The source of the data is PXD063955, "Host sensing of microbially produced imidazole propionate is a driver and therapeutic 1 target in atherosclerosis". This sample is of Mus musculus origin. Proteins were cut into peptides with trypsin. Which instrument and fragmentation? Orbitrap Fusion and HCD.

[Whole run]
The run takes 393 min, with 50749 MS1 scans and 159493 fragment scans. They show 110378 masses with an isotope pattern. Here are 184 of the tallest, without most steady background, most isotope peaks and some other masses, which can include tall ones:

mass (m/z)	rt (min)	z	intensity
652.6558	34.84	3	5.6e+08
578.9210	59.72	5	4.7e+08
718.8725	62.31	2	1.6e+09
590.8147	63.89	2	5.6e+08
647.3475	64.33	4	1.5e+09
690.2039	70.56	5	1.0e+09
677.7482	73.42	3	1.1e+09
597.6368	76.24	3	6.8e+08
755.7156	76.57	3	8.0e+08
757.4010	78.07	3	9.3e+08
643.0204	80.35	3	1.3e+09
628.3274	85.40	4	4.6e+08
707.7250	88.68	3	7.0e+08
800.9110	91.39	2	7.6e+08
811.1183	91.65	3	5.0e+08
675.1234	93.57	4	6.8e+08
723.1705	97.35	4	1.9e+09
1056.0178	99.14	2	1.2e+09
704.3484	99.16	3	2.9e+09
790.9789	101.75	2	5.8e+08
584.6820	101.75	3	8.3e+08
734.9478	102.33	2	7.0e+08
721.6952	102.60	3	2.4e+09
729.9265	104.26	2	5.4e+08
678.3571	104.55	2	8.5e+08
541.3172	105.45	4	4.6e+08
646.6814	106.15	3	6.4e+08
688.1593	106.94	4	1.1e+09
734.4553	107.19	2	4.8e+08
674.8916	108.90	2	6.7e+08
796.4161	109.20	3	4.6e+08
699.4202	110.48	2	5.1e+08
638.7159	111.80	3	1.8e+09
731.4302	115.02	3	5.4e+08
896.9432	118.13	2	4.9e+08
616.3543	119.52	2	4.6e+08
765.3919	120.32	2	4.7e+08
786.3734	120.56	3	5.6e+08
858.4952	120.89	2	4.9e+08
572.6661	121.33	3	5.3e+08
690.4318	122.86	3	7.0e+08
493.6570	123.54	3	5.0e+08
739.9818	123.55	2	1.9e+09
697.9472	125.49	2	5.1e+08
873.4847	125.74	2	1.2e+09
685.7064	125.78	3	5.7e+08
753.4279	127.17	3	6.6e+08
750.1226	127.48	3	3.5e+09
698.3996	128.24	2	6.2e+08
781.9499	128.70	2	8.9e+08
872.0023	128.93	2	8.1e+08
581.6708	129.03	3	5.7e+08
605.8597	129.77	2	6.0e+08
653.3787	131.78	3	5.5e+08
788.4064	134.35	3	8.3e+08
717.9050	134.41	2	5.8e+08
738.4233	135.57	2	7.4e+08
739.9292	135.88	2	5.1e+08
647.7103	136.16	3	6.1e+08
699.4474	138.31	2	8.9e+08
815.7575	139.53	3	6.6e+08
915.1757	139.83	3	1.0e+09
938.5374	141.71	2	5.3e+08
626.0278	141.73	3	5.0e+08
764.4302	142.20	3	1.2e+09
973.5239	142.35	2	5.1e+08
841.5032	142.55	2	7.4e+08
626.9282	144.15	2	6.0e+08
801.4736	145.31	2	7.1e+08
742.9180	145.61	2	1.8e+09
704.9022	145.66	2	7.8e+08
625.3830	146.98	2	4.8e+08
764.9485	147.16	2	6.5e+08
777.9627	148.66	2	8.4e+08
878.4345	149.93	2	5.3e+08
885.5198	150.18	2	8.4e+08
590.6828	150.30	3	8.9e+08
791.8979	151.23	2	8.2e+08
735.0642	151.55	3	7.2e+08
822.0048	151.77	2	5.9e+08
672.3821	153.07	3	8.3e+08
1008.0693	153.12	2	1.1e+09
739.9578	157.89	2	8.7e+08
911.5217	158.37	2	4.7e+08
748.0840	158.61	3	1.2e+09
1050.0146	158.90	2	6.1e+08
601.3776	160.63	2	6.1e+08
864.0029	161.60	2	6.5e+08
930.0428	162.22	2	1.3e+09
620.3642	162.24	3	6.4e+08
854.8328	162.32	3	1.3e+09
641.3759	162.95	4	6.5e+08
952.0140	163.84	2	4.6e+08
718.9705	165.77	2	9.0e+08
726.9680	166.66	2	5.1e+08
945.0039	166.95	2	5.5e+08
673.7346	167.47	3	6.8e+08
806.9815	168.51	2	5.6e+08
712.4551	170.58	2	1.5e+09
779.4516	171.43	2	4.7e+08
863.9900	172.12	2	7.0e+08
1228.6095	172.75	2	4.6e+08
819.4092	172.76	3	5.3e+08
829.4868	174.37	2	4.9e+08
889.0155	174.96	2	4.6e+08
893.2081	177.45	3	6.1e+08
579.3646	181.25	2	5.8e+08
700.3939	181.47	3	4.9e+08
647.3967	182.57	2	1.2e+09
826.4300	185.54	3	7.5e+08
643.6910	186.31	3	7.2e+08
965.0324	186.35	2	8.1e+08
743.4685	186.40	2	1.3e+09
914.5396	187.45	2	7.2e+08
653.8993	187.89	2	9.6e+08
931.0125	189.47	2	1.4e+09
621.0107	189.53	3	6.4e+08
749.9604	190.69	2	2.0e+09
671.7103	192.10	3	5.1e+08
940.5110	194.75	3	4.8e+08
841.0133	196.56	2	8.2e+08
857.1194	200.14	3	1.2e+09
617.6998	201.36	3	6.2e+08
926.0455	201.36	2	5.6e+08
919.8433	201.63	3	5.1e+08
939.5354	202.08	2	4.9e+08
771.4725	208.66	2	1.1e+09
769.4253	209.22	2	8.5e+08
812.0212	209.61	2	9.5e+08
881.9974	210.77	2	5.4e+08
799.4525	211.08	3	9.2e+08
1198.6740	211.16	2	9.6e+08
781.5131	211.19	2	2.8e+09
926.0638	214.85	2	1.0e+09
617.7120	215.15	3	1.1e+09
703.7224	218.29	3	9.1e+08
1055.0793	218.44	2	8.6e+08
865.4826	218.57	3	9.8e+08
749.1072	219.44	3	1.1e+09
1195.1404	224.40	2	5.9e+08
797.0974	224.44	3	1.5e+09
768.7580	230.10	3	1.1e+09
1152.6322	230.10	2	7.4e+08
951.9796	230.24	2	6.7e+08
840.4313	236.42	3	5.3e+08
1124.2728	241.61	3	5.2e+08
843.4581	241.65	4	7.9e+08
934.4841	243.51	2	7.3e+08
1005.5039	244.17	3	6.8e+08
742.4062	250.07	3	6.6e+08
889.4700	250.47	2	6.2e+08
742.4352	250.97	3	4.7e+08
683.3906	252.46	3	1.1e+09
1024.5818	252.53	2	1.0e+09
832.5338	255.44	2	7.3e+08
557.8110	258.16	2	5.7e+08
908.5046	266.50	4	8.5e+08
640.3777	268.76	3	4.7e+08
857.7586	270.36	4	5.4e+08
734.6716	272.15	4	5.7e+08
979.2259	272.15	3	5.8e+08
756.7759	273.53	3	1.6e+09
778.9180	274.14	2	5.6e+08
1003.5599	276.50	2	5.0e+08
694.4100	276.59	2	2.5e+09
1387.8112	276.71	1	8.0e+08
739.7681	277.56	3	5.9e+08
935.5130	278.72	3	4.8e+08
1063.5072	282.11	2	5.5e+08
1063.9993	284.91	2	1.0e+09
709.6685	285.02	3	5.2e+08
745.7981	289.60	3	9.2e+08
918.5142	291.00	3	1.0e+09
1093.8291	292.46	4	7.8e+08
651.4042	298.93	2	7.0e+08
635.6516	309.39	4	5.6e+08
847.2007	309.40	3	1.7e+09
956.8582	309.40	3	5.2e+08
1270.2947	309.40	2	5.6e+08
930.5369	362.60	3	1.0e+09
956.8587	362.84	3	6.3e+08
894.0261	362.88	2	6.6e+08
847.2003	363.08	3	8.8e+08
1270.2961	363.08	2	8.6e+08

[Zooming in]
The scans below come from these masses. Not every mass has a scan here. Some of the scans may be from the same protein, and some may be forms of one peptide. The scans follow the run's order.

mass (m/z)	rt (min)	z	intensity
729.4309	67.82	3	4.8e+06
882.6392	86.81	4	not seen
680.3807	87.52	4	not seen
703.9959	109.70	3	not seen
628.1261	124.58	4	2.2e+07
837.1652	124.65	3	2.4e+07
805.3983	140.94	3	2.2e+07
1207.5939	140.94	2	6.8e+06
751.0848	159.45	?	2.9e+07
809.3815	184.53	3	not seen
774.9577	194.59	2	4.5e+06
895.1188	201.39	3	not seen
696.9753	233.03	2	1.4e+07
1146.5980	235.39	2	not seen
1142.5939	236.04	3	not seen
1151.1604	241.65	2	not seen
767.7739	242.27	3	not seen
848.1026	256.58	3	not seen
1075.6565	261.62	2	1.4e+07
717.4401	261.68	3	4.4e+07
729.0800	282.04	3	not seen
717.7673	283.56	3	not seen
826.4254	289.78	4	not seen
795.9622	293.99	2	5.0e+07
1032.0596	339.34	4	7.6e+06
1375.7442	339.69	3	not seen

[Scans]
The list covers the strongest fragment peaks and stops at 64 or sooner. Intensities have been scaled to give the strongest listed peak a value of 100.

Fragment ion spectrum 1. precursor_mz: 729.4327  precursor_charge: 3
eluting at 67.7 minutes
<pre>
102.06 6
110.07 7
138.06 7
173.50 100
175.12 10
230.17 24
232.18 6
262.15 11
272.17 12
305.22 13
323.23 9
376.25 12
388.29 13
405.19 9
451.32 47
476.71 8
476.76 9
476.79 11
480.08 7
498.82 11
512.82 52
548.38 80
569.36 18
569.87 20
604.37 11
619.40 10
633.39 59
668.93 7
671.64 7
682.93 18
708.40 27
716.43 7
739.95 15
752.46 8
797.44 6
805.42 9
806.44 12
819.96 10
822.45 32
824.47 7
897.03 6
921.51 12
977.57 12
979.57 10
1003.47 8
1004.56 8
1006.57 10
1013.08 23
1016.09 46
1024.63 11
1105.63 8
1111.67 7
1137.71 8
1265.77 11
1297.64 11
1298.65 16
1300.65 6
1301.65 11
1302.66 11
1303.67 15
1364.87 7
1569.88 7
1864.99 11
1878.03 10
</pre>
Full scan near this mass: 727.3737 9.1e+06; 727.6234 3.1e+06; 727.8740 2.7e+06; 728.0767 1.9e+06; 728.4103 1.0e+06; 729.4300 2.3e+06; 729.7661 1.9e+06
Call: (tmtpro)-GK(tmtpro)TEIQVNC(cam)PK(tmtpro)
P(correct): 99%
What each peak is: {"102.06": "immonium E", "305.22": "cleaved tag", "451.32": "y1", "512.82": "b4 2+", "548.38": "y2", "569.36": "b5 2+", "569.87": "b5 2+ M+1", "633.39": "b6 2+", "682.93": "b7 2+", "708.40": "y3", "739.95": "b8 2+", "805.42": "y4-NH3", "819.96": "b9 2+", "822.45": "y4", "921.51": "y5", "1024.63": "b4", "1137.71": "b5", "1265.77": "b6"}

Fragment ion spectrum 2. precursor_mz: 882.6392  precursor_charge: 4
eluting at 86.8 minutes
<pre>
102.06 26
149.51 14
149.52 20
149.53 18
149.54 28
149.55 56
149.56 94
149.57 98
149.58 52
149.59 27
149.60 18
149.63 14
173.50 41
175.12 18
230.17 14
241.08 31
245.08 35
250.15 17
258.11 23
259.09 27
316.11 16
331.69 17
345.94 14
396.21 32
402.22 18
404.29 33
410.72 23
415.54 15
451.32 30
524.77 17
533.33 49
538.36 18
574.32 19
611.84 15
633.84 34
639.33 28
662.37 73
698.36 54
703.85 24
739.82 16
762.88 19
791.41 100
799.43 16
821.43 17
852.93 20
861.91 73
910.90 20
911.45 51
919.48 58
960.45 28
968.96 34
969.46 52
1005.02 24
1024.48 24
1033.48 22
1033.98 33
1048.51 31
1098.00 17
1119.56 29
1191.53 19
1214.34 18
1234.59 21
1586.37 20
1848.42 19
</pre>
Call: none found

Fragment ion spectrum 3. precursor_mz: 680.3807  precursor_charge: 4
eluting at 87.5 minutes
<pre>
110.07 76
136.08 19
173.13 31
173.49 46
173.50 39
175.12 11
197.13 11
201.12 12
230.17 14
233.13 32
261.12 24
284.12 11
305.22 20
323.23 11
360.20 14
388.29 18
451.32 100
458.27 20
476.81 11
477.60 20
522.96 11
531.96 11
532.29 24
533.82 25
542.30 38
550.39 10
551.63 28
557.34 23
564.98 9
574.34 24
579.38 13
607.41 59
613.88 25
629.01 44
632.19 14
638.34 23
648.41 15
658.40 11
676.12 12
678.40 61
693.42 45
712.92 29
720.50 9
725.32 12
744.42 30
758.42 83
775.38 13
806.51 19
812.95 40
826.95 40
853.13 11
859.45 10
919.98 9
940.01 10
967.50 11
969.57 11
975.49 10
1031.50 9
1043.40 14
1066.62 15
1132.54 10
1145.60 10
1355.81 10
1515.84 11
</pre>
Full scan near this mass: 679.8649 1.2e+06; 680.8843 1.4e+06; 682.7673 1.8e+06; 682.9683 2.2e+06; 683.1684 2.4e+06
Call: (tmtpro)-VRPITNQIEC(cam)HPYLNQK(tmtpro)
P(correct): 99%
What each peak is: {"110.07": "immonium H", "136.08": "immonium Y", "233.13": "internal PY-CO", "261.12": "internal PY", "305.22": "cleaved tag", "451.32": "y1", "533.82": "y6 2+", "551.63": "b11 3+", "557.34": "b7 2+", "579.38": "y2", "613.88": "b8 2+", "638.34": "b13 3+", "676.12": "parent-NH3 4+", "678.40": "b9 2+", "693.42": "y3", "758.42": "b10 2+", "806.51": "y4", "826.95": "b11 2+", "969.57": "y5", "1066.62": "y6", "1355.81": "b9", "1515.84": "b10"}

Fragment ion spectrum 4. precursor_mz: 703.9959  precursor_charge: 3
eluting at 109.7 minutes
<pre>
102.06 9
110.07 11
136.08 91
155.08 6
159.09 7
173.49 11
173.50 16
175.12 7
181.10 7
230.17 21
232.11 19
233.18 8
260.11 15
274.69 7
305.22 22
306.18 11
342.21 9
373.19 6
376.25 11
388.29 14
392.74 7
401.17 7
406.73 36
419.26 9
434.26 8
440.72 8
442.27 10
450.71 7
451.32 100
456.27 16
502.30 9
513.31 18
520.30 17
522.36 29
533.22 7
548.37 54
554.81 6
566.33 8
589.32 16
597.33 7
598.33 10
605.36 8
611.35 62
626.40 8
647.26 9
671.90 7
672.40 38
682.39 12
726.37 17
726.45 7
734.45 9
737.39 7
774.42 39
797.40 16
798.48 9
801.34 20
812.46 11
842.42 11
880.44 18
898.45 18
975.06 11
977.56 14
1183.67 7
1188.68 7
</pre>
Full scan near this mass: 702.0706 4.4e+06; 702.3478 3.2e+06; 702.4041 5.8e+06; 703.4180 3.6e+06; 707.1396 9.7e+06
Call: C(cam)VIC(cam)GGPGVSDAYYC(cam)K(tmtpro)
P(correct): 99%
What each peak is: {"136.08": "immonium Y", "232.11": "a2", "260.11": "b2", "305.22": "cleaved tag", "306.18": "y2 2+", "373.19": "b3", "451.32": "y1", "533.22": "b4", "611.35": "y2", "647.26": "b6", "774.42": "y3", "801.34": "b8"}

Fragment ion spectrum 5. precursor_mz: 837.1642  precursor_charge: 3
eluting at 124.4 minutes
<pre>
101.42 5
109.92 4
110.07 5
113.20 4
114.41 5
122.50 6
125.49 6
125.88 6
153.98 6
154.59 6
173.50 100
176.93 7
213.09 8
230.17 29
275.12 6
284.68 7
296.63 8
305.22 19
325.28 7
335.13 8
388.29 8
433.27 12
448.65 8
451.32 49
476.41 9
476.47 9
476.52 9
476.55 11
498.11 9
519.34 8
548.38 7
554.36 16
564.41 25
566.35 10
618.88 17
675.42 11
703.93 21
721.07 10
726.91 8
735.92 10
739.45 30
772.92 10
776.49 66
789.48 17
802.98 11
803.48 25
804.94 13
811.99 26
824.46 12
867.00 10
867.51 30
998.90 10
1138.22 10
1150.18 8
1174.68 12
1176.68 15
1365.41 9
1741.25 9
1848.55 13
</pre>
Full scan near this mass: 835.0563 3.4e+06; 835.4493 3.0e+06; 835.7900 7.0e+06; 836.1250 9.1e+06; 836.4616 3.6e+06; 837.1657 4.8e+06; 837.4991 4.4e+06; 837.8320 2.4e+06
Call: (tmtpro)-QLK(tmtpro)EELGAQQPDLK(tmtpro)
P(correct): 99%
What each peak is: {"305.22": "cleaved tag", "433.27": "b1", "451.32": "y1", "554.36": "b4 2+", "564.41": "y2", "618.88": "b5 2+", "675.42": "b6 2+", "703.93": "b7 2+", "739.45": "b8 2+", "776.49": "y4", "803.48": "b9 2+", "867.51": "b10 2+"}

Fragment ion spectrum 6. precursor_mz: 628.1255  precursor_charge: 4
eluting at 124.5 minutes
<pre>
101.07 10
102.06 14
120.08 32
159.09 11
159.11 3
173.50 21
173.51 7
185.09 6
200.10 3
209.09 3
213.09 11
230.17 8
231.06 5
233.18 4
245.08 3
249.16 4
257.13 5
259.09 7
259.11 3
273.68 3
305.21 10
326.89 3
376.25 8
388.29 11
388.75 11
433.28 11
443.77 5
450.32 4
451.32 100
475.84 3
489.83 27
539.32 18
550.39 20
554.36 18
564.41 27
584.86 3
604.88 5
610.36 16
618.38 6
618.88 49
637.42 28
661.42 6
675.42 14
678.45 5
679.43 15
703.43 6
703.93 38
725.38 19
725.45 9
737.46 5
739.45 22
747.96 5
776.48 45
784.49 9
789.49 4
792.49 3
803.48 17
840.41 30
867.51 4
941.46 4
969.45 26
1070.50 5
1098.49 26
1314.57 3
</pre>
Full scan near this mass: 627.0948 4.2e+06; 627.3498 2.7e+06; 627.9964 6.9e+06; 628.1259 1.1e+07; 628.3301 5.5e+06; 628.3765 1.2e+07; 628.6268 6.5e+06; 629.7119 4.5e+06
Same neutral mass as scan 5, at another charge and at about the same time. The peaks in common include that scan's b6 2+, b7 2+, b8 2+, b9 2+, b10 2+, y1, y2 and y4.
Call: (tmtpro)-QLK(tmtpro)EELGAQQPDLK(tmtpro)
P(correct): 99%
What each peak is: {"101.07": "immonium Q", "102.06": "immonium E", "185.09": "internal PD-CO", "200.10": "internal AQ", "213.09": "internal PD", "257.13": "internal QQ", "259.09": "internal EE", "305.21": "cleaved tag", "388.75": "y4 2+", "433.28": "b1", "443.77": "y5-H2O 2+", "451.32": "y1", "489.83": "b3 2+", "554.36": "b4 2+", "564.41": "y2", "618.88": "b5 2+", "661.42": "y3-H2O", "675.42": "b6 2+", "679.43": "y3", "703.93": "b7 2+", "739.45": "b8 2+", "776.48": "y4", "803.48": "b9 2+", "867.51": "b10 2+"}

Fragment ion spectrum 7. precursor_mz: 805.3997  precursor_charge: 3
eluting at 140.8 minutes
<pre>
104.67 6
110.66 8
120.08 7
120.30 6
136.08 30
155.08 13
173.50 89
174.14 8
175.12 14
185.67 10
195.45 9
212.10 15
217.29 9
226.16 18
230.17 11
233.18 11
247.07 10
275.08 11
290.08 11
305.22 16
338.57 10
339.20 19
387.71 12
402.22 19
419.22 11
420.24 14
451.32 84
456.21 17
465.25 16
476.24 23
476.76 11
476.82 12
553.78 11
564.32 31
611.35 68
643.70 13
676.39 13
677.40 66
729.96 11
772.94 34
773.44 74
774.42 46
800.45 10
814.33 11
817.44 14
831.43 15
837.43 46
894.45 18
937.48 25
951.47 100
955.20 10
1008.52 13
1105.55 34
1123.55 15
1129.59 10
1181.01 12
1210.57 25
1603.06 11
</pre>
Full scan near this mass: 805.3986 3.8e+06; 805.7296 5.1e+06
Compared with scan 4, the neutral mass is about 304.21 Da heavier. Shared peaks include scan 4's y1, y2 and y3. Shifted by that mass: scan 4's b2 to 564.32, b3 to 677.40, b4 to 837.43, b6 to 951.47, b8 to 1105.55.
Call: (tmtpro)-C(cam)VIC(cam)GGPGVSDAYYC(cam)K(tmtpro)
P(correct): 99%
What each peak is: {"136.08": "immonium Y", "155.08": "internal GP", "212.10": "internal GGP", "275.08": "internal C(cam)GG", "305.22": "cleaved tag", "387.71": "y3 2+", "451.32": "y1", "456.21": "internal PGVSD", "465.25": "b1", "564.32": "b2", "611.35": "y2", "677.40": "b3", "774.42": "y3", "837.43": "b4", "894.45": "b5", "937.48": "y4", "951.47": "b6", "1008.52": "y5", "1105.55": "b8", "1123.55": "y6", "1210.57": "y7"}

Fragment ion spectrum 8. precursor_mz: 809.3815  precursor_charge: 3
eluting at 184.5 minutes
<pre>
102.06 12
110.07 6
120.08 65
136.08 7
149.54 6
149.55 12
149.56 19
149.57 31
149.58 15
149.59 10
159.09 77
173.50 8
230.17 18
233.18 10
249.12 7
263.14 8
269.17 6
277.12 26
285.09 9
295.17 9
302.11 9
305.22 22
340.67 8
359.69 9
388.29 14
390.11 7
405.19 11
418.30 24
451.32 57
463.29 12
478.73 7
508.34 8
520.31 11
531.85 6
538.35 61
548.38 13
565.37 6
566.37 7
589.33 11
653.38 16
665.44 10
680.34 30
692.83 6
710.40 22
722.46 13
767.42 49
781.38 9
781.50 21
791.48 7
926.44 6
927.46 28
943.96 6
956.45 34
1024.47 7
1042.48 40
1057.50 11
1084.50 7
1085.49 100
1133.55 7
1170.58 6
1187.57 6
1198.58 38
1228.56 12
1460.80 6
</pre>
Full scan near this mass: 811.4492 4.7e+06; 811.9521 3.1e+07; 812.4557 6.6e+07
Call: (tmtpro)-GTGC(cam)EFELWDC(cam)GGDSK(tmtpro)
P(correct): 99%
What each peak is: {"102.06": "immonium E", "120.08": "immonium F", "159.09": "immonium W", "249.12": "internal EF-CO", "277.12": "internal EF", "302.11": "internal WD", "305.22": "cleaved tag", "390.11": "internal DC(cam)GG", "451.32": "y1", "463.29": "b2", "520.31": "b3", "538.35": "y2", "653.38": "y3", "680.34": "b4", "710.40": "y4", "767.42": "y5", "927.46": "y6", "956.45": "b6", "1024.47": "y7-H2O", "1042.48": "y7", "1057.50": "a7", "1085.49": "b7", "1170.58": "a8", "1198.58": "b8", "1228.56": "y8"}

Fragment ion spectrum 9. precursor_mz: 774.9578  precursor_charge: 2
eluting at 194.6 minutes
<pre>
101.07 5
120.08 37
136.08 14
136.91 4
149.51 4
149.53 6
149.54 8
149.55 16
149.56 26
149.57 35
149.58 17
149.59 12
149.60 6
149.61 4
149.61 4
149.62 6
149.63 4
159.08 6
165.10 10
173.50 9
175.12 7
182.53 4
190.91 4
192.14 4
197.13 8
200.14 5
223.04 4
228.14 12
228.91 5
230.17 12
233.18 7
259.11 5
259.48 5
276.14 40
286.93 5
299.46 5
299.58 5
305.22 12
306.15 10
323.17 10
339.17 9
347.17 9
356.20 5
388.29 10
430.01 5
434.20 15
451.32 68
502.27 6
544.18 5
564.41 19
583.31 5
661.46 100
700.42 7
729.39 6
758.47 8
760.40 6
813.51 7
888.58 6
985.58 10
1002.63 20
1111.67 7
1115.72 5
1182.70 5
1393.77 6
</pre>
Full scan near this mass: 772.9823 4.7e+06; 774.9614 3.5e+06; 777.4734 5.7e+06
Call: SAFQINLNPLK(tmtpro)
P(correct): 99%
What each peak is: {"101.07": "immonium Q", "120.08": "immonium F", "159.08": "b2", "200.14": "internal IN-CO", "228.14": "internal IN", "276.14": "internal FQ", "305.22": "cleaved tag", "306.15": "b3", "347.17": "internal AFQ", "356.20": "internal QIN", "434.20": "b4", "451.32": "y1", "564.41": "y2", "661.46": "y3", "758.47": "y4-NH3", "888.58": "y5", "1002.63": "y6", "1115.72": "y7"}

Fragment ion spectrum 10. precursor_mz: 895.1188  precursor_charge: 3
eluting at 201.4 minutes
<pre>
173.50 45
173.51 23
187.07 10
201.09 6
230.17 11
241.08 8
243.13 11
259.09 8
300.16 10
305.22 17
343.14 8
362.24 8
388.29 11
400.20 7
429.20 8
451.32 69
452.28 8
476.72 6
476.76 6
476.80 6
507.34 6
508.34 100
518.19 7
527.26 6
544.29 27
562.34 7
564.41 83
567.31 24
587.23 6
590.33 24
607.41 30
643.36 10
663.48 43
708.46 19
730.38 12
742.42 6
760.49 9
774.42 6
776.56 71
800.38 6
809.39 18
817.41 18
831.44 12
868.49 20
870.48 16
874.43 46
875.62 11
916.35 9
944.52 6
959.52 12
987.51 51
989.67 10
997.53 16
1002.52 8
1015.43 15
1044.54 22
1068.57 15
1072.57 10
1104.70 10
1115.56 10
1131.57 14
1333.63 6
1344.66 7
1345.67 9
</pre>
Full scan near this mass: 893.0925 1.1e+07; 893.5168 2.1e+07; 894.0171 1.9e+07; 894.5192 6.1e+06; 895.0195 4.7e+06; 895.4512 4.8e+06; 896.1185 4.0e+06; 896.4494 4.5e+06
Call: (tmtpro)-GPMPSGIQGPNPMNMGAVVPQGSR
P(correct): 90%
What each peak is: {"305.22": "cleaved tag", "362.24": "b1", "527.26": "y5-NH3", "544.29": "y5", "562.34": "a3", "590.33": "b3", "643.36": "y6", "742.42": "y7", "774.42": "b5", "831.44": "b6", "870.48": "y9", "944.52": "b7", "1072.57": "b8", "1115.56": "y11"}

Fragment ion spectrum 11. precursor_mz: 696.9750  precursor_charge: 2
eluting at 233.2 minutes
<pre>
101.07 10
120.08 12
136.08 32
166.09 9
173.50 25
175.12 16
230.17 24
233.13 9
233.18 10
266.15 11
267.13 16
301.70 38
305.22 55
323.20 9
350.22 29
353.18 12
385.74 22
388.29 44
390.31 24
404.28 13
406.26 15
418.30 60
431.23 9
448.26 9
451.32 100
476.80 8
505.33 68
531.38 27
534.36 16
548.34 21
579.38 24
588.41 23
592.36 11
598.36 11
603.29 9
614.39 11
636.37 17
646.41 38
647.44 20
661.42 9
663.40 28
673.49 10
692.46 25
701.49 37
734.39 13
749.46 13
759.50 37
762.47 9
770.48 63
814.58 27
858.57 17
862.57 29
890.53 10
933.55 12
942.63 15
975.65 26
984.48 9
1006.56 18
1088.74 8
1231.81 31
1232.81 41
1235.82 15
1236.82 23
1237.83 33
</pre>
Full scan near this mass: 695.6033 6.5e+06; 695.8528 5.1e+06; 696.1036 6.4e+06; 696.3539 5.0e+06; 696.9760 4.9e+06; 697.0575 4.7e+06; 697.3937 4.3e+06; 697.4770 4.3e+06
Call: (tmtpro)-LLGLLQK(tmtpro)
P(correct): 98%
What each peak is: {"101.07": "immonium Q", "305.22": "cleaved tag", "390.31": "a1", "418.30": "b1", "451.32": "y1", "531.38": "b2", "579.38": "y2", "588.41": "b3", "673.49": "a4", "692.46": "y3", "701.49": "b4", "814.58": "b5", "862.57": "y5", "942.63": "b6", "975.65": "y6"}

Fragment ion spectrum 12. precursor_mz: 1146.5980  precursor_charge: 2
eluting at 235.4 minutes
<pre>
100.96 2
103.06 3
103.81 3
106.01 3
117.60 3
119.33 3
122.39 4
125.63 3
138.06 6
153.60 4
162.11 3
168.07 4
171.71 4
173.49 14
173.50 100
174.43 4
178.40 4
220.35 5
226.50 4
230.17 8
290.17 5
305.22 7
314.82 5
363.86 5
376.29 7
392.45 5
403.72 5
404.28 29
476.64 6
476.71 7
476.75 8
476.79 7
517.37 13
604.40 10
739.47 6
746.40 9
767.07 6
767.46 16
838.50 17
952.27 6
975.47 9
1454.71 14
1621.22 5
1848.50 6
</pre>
Call: (tmtpro)-VLSYAPGPLDNDMQQLAR
P(correct): 90%
What each peak is: {"305.22": "cleaved tag", "376.29": "a1", "404.28": "b1", "517.37": "b2", "604.40": "b3", "739.47": "a4", "746.40": "y6", "767.46": "b4", "838.50": "b5", "975.47": "y8", "1454.71": "y13"}

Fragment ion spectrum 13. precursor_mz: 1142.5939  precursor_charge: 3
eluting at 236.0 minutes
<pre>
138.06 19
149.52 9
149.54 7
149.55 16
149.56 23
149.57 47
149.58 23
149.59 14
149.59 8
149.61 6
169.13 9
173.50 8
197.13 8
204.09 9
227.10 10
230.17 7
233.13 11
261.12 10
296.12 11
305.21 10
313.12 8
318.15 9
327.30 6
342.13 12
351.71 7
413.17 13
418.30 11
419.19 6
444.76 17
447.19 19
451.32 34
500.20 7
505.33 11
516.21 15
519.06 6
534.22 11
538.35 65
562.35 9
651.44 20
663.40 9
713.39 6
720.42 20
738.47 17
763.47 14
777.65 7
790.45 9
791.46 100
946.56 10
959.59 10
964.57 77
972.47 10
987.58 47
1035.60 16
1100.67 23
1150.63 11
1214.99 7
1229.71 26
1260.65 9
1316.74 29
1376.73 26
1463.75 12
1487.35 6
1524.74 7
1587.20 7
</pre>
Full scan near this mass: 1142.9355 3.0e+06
Call: (tmtpro)-SLGTGAPVIESPYGESISPEDAPESISK(tmtpro)
P(correct): 99%
What each peak is: {"169.13": "internal PV-CO", "197.13": "internal PV", "227.10": "internal PE", "233.13": "internal PY-CO", "261.12": "internal PY", "305.21": "cleaved tag", "318.15": "internal PYG", "342.13": "internal PED", "413.17": "internal PEDA", "447.19": "internal PYGE", "451.32": "y1", "505.33": "b2", "534.22": "internal PYGES", "538.35": "y2", "562.35": "b3", "651.44": "y3", "663.40": "b4", "720.42": "b5", "738.47": "y4", "763.47": "a6", "791.46": "b6", "946.56": "y6-H2O", "959.59": "a8", "964.57": "y6", "987.58": "b8", "1035.60": "y7", "1100.67": "b9", "1150.63": "y8", "1229.71": "b10", "1260.65": "y21-H2O 2+", "1316.74": "b11", "1376.73": "y10", "1463.75": "y11"}

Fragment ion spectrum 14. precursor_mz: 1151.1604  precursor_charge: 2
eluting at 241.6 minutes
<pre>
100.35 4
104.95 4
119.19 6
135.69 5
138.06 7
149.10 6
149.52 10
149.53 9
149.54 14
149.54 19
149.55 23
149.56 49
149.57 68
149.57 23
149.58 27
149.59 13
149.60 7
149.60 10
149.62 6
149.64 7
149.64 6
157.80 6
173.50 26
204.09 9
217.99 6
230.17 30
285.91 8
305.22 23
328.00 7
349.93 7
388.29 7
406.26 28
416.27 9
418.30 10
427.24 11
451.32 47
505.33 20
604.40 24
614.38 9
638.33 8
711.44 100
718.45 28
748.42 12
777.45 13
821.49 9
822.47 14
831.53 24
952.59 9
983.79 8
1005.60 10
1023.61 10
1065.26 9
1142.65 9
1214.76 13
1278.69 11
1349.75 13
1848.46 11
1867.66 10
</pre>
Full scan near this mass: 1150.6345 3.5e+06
Call: (tmtpro)-TVVNISSLC(cam)ALQPYK(tmtpro)
P(correct): 99%
What each peak is: {"305.22": "cleaved tag", "406.26": "b1", "451.32": "y1", "505.33": "b2", "604.40": "b3", "614.38": "y2", "711.44": "y3", "718.45": "b4", "821.49": "y4-H2O", "822.47": "y4-NH3", "831.53": "b5", "952.59": "y5", "1005.60": "b7", "1023.61": "y6", "1142.65": "parent-NH3 2+", "1349.75": "b10"}

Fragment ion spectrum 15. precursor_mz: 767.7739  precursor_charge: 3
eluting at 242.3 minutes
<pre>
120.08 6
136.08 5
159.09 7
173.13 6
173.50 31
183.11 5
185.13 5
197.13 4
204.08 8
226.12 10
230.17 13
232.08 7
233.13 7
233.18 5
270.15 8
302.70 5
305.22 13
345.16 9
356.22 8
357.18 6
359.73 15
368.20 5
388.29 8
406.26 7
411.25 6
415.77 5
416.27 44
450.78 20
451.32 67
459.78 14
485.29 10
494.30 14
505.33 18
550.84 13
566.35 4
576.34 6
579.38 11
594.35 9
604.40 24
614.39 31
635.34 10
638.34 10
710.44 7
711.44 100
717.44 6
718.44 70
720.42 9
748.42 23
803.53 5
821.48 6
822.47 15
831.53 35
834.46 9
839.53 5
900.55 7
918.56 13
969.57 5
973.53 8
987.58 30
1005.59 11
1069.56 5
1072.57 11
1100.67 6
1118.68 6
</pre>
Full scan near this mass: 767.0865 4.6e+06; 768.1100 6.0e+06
The same neutral mass as scan 14, in a different charge state. Shared peaks include scan 14's b2, b3, b4, b5, b7, y1, y2 and y3.
Call: (tmtpro)-TVVNISSLC(cam)ALQPYK(tmtpro)
P(correct): 99%
What each peak is: {"136.08": "immonium Y", "185.13": "internal AL", "204.08": "internal C(cam)A-CO", "226.12": "internal QP", "232.08": "internal C(cam)A", "305.22": "cleaved tag", "345.16": "internal LC(cam)A", "356.22": "y3 2+", "406.26": "b1", "451.32": "y1", "505.33": "b2", "604.40": "b3", "614.39": "y2", "711.44": "y3", "718.44": "b4", "803.53": "a5", "821.48": "y4-H2O", "822.47": "y4-NH3", "831.53": "b5", "900.55": "b6-H2O", "918.56": "b6", "987.58": "b7-H2O", "1005.59": "b7", "1100.67": "b8-H2O", "1118.68": "b8"}

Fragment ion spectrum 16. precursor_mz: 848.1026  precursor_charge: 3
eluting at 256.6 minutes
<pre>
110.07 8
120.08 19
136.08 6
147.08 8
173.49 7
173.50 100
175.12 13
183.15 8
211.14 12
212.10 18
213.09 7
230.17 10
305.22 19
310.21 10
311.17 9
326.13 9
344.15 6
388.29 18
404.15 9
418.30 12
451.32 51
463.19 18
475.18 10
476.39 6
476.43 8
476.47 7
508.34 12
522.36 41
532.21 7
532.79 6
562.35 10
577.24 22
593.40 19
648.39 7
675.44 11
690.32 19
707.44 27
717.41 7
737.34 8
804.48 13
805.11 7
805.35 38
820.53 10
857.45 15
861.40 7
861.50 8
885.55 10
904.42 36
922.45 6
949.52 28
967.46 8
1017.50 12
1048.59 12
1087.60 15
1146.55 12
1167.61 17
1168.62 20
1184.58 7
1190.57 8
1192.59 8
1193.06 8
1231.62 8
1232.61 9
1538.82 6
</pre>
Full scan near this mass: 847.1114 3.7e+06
Call: unknown

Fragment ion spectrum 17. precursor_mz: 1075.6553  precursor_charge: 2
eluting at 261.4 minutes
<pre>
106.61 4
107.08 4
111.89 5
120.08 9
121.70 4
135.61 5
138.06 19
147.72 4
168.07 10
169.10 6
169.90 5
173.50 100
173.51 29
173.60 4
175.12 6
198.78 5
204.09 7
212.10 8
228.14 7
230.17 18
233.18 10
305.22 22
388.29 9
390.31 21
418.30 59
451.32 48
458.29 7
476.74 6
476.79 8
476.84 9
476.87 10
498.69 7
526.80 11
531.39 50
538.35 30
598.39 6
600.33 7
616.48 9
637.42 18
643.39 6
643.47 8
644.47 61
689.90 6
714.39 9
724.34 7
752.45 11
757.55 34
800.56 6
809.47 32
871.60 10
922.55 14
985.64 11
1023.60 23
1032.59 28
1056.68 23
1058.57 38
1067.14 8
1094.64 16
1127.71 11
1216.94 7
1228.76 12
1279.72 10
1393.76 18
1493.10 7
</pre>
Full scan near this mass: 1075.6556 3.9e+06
Call: (tmtpro)-LLLINNAATLGDVSK(tmtpro)
P(correct): 99%
What each peak is: {"228.14": "internal IN", "305.22": "cleaved tag", "390.31": "a1", "418.30": "b1", "451.32": "y1", "531.39": "b2", "538.35": "y2", "616.48": "a3", "637.42": "y3", "644.47": "b3", "752.45": "y4", "757.55": "b4", "809.47": "y5", "871.60": "b5", "922.55": "y6", "985.64": "b6", "1023.60": "y7", "1056.68": "b7", "1067.14": "parent-NH3 2+", "1094.64": "y8", "1127.71": "b8", "1228.76": "b9", "1279.72": "y10", "1393.76": "y11"}

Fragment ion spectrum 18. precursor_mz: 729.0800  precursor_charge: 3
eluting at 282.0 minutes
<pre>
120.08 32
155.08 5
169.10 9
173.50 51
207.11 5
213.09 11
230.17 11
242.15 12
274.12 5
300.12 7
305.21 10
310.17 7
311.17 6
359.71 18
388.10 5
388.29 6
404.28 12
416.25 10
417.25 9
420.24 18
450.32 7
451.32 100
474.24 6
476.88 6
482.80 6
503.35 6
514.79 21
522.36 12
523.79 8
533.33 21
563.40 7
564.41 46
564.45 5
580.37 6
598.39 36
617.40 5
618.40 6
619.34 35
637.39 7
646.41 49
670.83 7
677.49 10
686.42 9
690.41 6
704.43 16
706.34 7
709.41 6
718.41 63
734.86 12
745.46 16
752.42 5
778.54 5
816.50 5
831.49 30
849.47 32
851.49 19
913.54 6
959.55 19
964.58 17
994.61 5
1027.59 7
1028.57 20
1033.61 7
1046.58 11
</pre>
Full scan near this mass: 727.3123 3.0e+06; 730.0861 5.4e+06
Call: (tmtpro)-VVNSFLC(cam)LVPDDAK(tmtpro)
P(correct): 99%
What each peak is: {"120.08": "immonium F", "305.21": "cleaved tag", "404.28": "b1", "451.32": "y1", "503.35": "b2", "522.36": "y2", "617.40": "b3", "637.39": "y3", "686.42": "b4-H2O", "704.43": "b4", "752.42": "y4", "849.47": "y5", "851.49": "b5", "964.58": "b6"}
Likely also present: (tmtpro)-DAQVLQSFSETLLK(tmtpro), 3+, precursor 729.75. Ions: y2 564.41, b3 619.34, y3 677.49, b4 718.41, y4 778.54, b5 831.49, b6 959.55, y6 994.61, b7 1046.58

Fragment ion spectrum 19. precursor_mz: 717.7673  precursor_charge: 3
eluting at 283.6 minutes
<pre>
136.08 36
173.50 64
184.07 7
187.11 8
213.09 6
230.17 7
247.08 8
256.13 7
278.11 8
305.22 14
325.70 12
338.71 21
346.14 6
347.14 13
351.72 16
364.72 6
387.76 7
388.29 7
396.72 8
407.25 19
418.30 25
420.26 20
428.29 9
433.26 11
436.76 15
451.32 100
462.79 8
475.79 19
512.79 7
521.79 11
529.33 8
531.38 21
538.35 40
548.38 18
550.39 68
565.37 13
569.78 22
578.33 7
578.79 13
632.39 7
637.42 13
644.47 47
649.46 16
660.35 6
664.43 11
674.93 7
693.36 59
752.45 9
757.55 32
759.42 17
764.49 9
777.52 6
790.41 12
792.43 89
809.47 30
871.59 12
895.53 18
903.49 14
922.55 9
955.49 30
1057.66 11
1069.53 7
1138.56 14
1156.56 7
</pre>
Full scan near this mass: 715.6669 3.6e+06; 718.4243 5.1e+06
Against scan 17, this peptide measures about 0.98 Da heavier. The peaks in common include scan 17's b4, b5, y1, y2, y3, y4, y5 and y6. Shifted by that mass: that scan's b7 to 1057.66.
Call: (tmtpro)-LLLINN(deam)AATLGDVSK(tmtpro)
P(correct): 95%
What each peak is: {"305.22": "cleaved tag", "418.30": "b1", "451.32": "y1", "531.38": "b2", "538.35": "y2", "637.42": "y3", "644.47": "b3", "752.45": "y4", "757.55": "b4", "809.47": "y5", "871.59": "b5", "922.55": "y6", "1057.66": "b7"}

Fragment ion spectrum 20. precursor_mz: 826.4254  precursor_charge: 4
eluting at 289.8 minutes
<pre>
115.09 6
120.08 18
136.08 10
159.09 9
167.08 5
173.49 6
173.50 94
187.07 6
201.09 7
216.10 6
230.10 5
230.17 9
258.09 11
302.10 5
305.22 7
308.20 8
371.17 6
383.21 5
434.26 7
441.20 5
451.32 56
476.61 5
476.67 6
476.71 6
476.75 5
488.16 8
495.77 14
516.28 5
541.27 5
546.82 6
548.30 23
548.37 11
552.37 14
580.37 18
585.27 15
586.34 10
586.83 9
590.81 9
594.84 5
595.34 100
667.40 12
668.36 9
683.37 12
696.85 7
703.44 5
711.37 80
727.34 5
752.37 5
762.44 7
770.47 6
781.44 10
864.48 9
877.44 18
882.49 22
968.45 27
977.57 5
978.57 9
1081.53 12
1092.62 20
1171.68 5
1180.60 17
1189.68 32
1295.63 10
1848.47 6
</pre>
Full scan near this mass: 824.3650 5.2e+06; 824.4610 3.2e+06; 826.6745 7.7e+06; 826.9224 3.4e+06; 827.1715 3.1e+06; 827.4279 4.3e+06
Call: (tmtpro)-ENYPC(cam)LVDAEGDVISFPPITNSEK(tmtpro)
P(correct): 99%
What each peak is: {"120.08": "immonium F", "136.08": "immonium Y", "187.07": "internal DA", "201.09": "internal AE", "216.10": "internal TN", "230.10": "internal PC(cam)-CO", "258.09": "internal PC(cam)", "302.10": "internal EGD", "305.22": "cleaved tag", "308.20": "internal PPI", "371.17": "internal PC(cam)L", "434.26": "b1", "451.32": "y1", "546.82": "y7 2+", "548.30": "b2", "580.37": "y2", "585.27": "internal PC(cam)LVD", "586.34": "y8-H2O 2+", "586.83": "y8-NH3 2+", "595.34": "y8 2+", "667.40": "y3", "683.37": "a3", "711.37": "b3", "781.44": "y4", "864.48": "y5-H2O", "882.49": "y5", "968.45": "b5", "977.57": "y6-H2O", "1081.53": "b6", "1092.62": "y7", "1180.60": "b7", "1189.68": "y8", "1295.63": "b8"}

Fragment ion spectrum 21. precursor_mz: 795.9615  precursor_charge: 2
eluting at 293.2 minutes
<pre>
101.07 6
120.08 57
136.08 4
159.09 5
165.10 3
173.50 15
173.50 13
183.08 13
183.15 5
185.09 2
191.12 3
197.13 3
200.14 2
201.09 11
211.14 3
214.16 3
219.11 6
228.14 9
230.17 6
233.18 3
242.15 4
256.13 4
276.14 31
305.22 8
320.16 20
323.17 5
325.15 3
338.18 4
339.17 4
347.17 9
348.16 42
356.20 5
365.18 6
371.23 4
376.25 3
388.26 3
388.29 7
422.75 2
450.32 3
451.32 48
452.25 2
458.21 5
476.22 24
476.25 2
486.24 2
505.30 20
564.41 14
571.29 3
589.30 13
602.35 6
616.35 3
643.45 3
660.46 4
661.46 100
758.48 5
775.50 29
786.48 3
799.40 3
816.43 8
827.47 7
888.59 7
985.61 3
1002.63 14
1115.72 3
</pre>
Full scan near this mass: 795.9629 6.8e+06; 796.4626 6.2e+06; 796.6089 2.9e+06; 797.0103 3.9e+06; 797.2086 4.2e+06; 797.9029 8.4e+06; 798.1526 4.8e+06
Relative to scan 9, the neutral mass is about 42.01 Da heavier. The peaks in common include scan 9's y1, y2, y3, y5, y6 and y7. Moved by the same mass: that scan's b2 to 201.09, b3 to 348.16, b4 to 476.22.
Call: (ac)-SAFQINLNPLK(tmtpro)
P(correct): 99%
What each peak is: {"101.07": "immonium Q", "120.08": "immonium F", "183.08": "b2-H2O", "183.15": "internal PL-CO", "191.12": "internal AF-CO", "200.14": "internal IN-CO", "201.09": "b2", "211.14": "internal PL", "214.16": "internal QI-CO", "219.11": "internal AF", "228.14": "internal IN", "242.15": "internal QI", "276.14": "internal FQ", "305.22": "cleaved tag", "320.16": "a3", "347.17": "internal AFQ", "348.16": "b3", "356.20": "internal QIN", "451.32": "y1", "458.21": "b4-H2O", "476.22": "b4", "564.41": "y2", "571.29": "b5-H2O", "589.30": "b5", "643.45": "y3-H2O", "661.46": "y3", "758.48": "y4-NH3", "775.50": "y4", "799.40": "b7-NH3", "816.43": "b7", "888.59": "y5", "985.61": "y6-NH3", "1002.63": "y6", "1115.72": "y7"}

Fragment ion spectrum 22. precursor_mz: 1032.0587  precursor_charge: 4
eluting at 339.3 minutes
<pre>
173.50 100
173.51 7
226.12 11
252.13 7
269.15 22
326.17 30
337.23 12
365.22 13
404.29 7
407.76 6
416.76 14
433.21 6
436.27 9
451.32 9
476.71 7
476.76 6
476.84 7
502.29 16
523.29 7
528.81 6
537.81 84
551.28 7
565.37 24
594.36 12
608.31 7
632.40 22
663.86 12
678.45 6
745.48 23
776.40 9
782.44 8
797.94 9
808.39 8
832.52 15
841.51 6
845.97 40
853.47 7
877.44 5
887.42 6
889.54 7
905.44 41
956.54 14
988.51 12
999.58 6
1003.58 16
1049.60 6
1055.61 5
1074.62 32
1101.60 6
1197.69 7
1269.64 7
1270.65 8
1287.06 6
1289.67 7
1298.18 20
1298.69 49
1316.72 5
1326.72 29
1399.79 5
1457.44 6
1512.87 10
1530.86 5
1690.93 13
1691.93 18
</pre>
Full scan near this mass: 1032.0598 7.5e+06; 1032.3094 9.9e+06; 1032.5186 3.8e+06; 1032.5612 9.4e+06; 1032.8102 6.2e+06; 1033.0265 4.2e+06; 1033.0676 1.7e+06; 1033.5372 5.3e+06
Call: (tmtpro)-VLDLSGNALETLPPGEGLGPAEPPGLPQLQSLNLSGNR
P(correct): 90%
What each peak is: {"226.12": "internal GPA", "252.13": "internal PPG", "365.22": "internal LPPG", "404.29": "b1", "433.21": "y4", "551.28": "internal PPGEGL", "632.40": "b3", "663.86": "y12 2+", "745.48": "b4", "832.52": "b5", "845.97": "y16 2+", "889.54": "b6", "988.51": "y9", "1003.58": "b7", "1074.62": "b8", "1101.60": "y10", "1289.67": "y26-NH3 2+", "1298.18": "y26 2+", "1298.69": "y26 2+ M+1", "1316.72": "b10", "1326.72": "y12", "1399.79": "b11-H2O", "1512.87": "b12-H2O", "1530.86": "b12", "1690.93": "y16", "1691.93": "y16 M+1"}

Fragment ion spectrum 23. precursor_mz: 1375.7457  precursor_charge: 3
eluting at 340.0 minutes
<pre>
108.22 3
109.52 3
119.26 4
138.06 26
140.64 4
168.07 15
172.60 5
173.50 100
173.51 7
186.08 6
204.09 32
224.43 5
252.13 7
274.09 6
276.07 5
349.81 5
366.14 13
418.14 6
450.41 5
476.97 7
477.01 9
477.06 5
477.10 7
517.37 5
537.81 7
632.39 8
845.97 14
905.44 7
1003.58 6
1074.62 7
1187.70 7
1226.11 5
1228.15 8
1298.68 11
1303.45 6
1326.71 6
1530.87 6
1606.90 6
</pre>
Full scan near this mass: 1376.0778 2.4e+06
The same neutral mass as scan 22, in a different charge state. The peaks in common include scan 22's b3, b7, b8, b12, y12 and y16 2+.
Call: (tmtpro)-VLDLSGNALETLPPGEGLGPAEPPGLPQLQSLNLSGNR
P(correct): 60%
Also possible: something else (prob. 40%)
What each peak is: {"517.37": "b2", "632.39": "b3", "845.97": "y16 2+", "1003.58": "b7", "1074.62": "b8", "1187.70": "b9", "1326.71": "y12", "1530.87": "b12"}

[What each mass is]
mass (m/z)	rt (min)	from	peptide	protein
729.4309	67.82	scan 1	(tmtpro)-GK(tmtpro)TEIQVNC(cam)PK(tmtpro)	Sypl1
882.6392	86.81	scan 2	not assigned	-
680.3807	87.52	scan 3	(tmtpro)-VRPITNQIEC(cam)HPYLNQK(tmtpro)	Akr1e2
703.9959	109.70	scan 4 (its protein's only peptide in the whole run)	C(cam)VIC(cam)GGPGVSDAYYC(cam)K(tmtpro)	Phf5a (rests on one peptide)
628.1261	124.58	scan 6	(tmtpro)-QLK(tmtpro)EELGAQQPDLK(tmtpro)	Spr
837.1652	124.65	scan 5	(tmtpro)-QLK(tmtpro)EELGAQQPDLK(tmtpro)	Spr
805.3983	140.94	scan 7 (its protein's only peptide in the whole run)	(tmtpro)-C(cam)VIC(cam)GGPGVSDAYYC(cam)K(tmtpro)	Phf5a (rests on one peptide)
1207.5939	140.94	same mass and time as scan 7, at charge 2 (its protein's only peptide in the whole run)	(tmtpro)-C(cam)VIC(cam)GGPGVSDAYYC(cam)K(tmtpro)	Phf5a (rests on one peptide)
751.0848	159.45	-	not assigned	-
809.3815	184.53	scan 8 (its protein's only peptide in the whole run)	(tmtpro)-GTGC(cam)EFELWDC(cam)GGDSK(tmtpro)	Ift22 (rests on one peptide)
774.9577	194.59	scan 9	SAFQINLNPLK(tmtpro)	Sypl1
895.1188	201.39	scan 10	(tmtpro)-GPMPSGIQGPNPMNMGAVVPQGSR	Cstf2
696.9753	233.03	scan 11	(tmtpro)-LLGLLQK(tmtpro)	Spr
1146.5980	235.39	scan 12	(tmtpro)-VLSYAPGPLDNDMQQLAR	Spr
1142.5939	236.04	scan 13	(tmtpro)-SLGTGAPVIESPYGESISPEDAPESISK(tmtpro)	Cstf2
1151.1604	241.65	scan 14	(tmtpro)-TVVNISSLC(cam)ALQPYK(tmtpro)	Spr
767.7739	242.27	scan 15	(tmtpro)-TVVNISSLC(cam)ALQPYK(tmtpro)	Spr
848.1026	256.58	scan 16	not assigned	-
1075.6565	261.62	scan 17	(tmtpro)-LLLINNAATLGDVSK(tmtpro)	Spr
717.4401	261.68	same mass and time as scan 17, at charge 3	(tmtpro)-LLLINNAATLGDVSK(tmtpro)	Spr
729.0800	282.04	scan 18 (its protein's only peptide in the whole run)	(tmtpro)-VVNSFLC(cam)LVPDDAK(tmtpro)	Fhip2a (rests on one peptide)
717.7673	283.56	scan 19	(tmtpro)-LLLINN(deam)AATLGDVSK(tmtpro)	Spr
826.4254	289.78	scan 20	(tmtpro)-ENYPC(cam)LVDAEGDVISFPPITNSEK(tmtpro)	Lrrc47
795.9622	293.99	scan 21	(ac)-SAFQINLNPLK(tmtpro)	Sypl1
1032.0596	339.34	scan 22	(tmtpro)-VLDLSGNALETLPPGEGLGPAEPPGLPQLQSLNLSGNR	Lrrc47
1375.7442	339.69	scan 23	(tmtpro)-VLDLSGNALETLPPGEGLGPAEPPGLPQLQSLNLSGNR (uncertain)	Lrrc47, if the peptide is right

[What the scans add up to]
- Scans 1, 9 and 21: 2 peptides of Synaptophysin-like protein 1 (Sypl1, O09117). These scans cover residues 20-30 and 56-66 of its 261 residues.
- Scans 5, 6, 11, 12, 14, 15, 17 and 19: 5 peptides of Sepiapterin reductase (Spr, Q64105). These scans cover residues 50-63, 96-110, 152-166, 194-211 and 242-248 of its 261 residues.
- Scans 10 and 13: 2 peptides of Cleavage stimulation factor subunit 2 (Cstf2, Q8BIQ5). These scans cover residues 103-130 and 479-502 of its 580 residues.
- Scans 20 and 22: 2 peptides of Leucine-rich repeat-containing protein 47 (Lrrc47, Q505F5). These scans cover residues 105-142 and 445-468 of its 581 residues. Scan 23 may belong here too.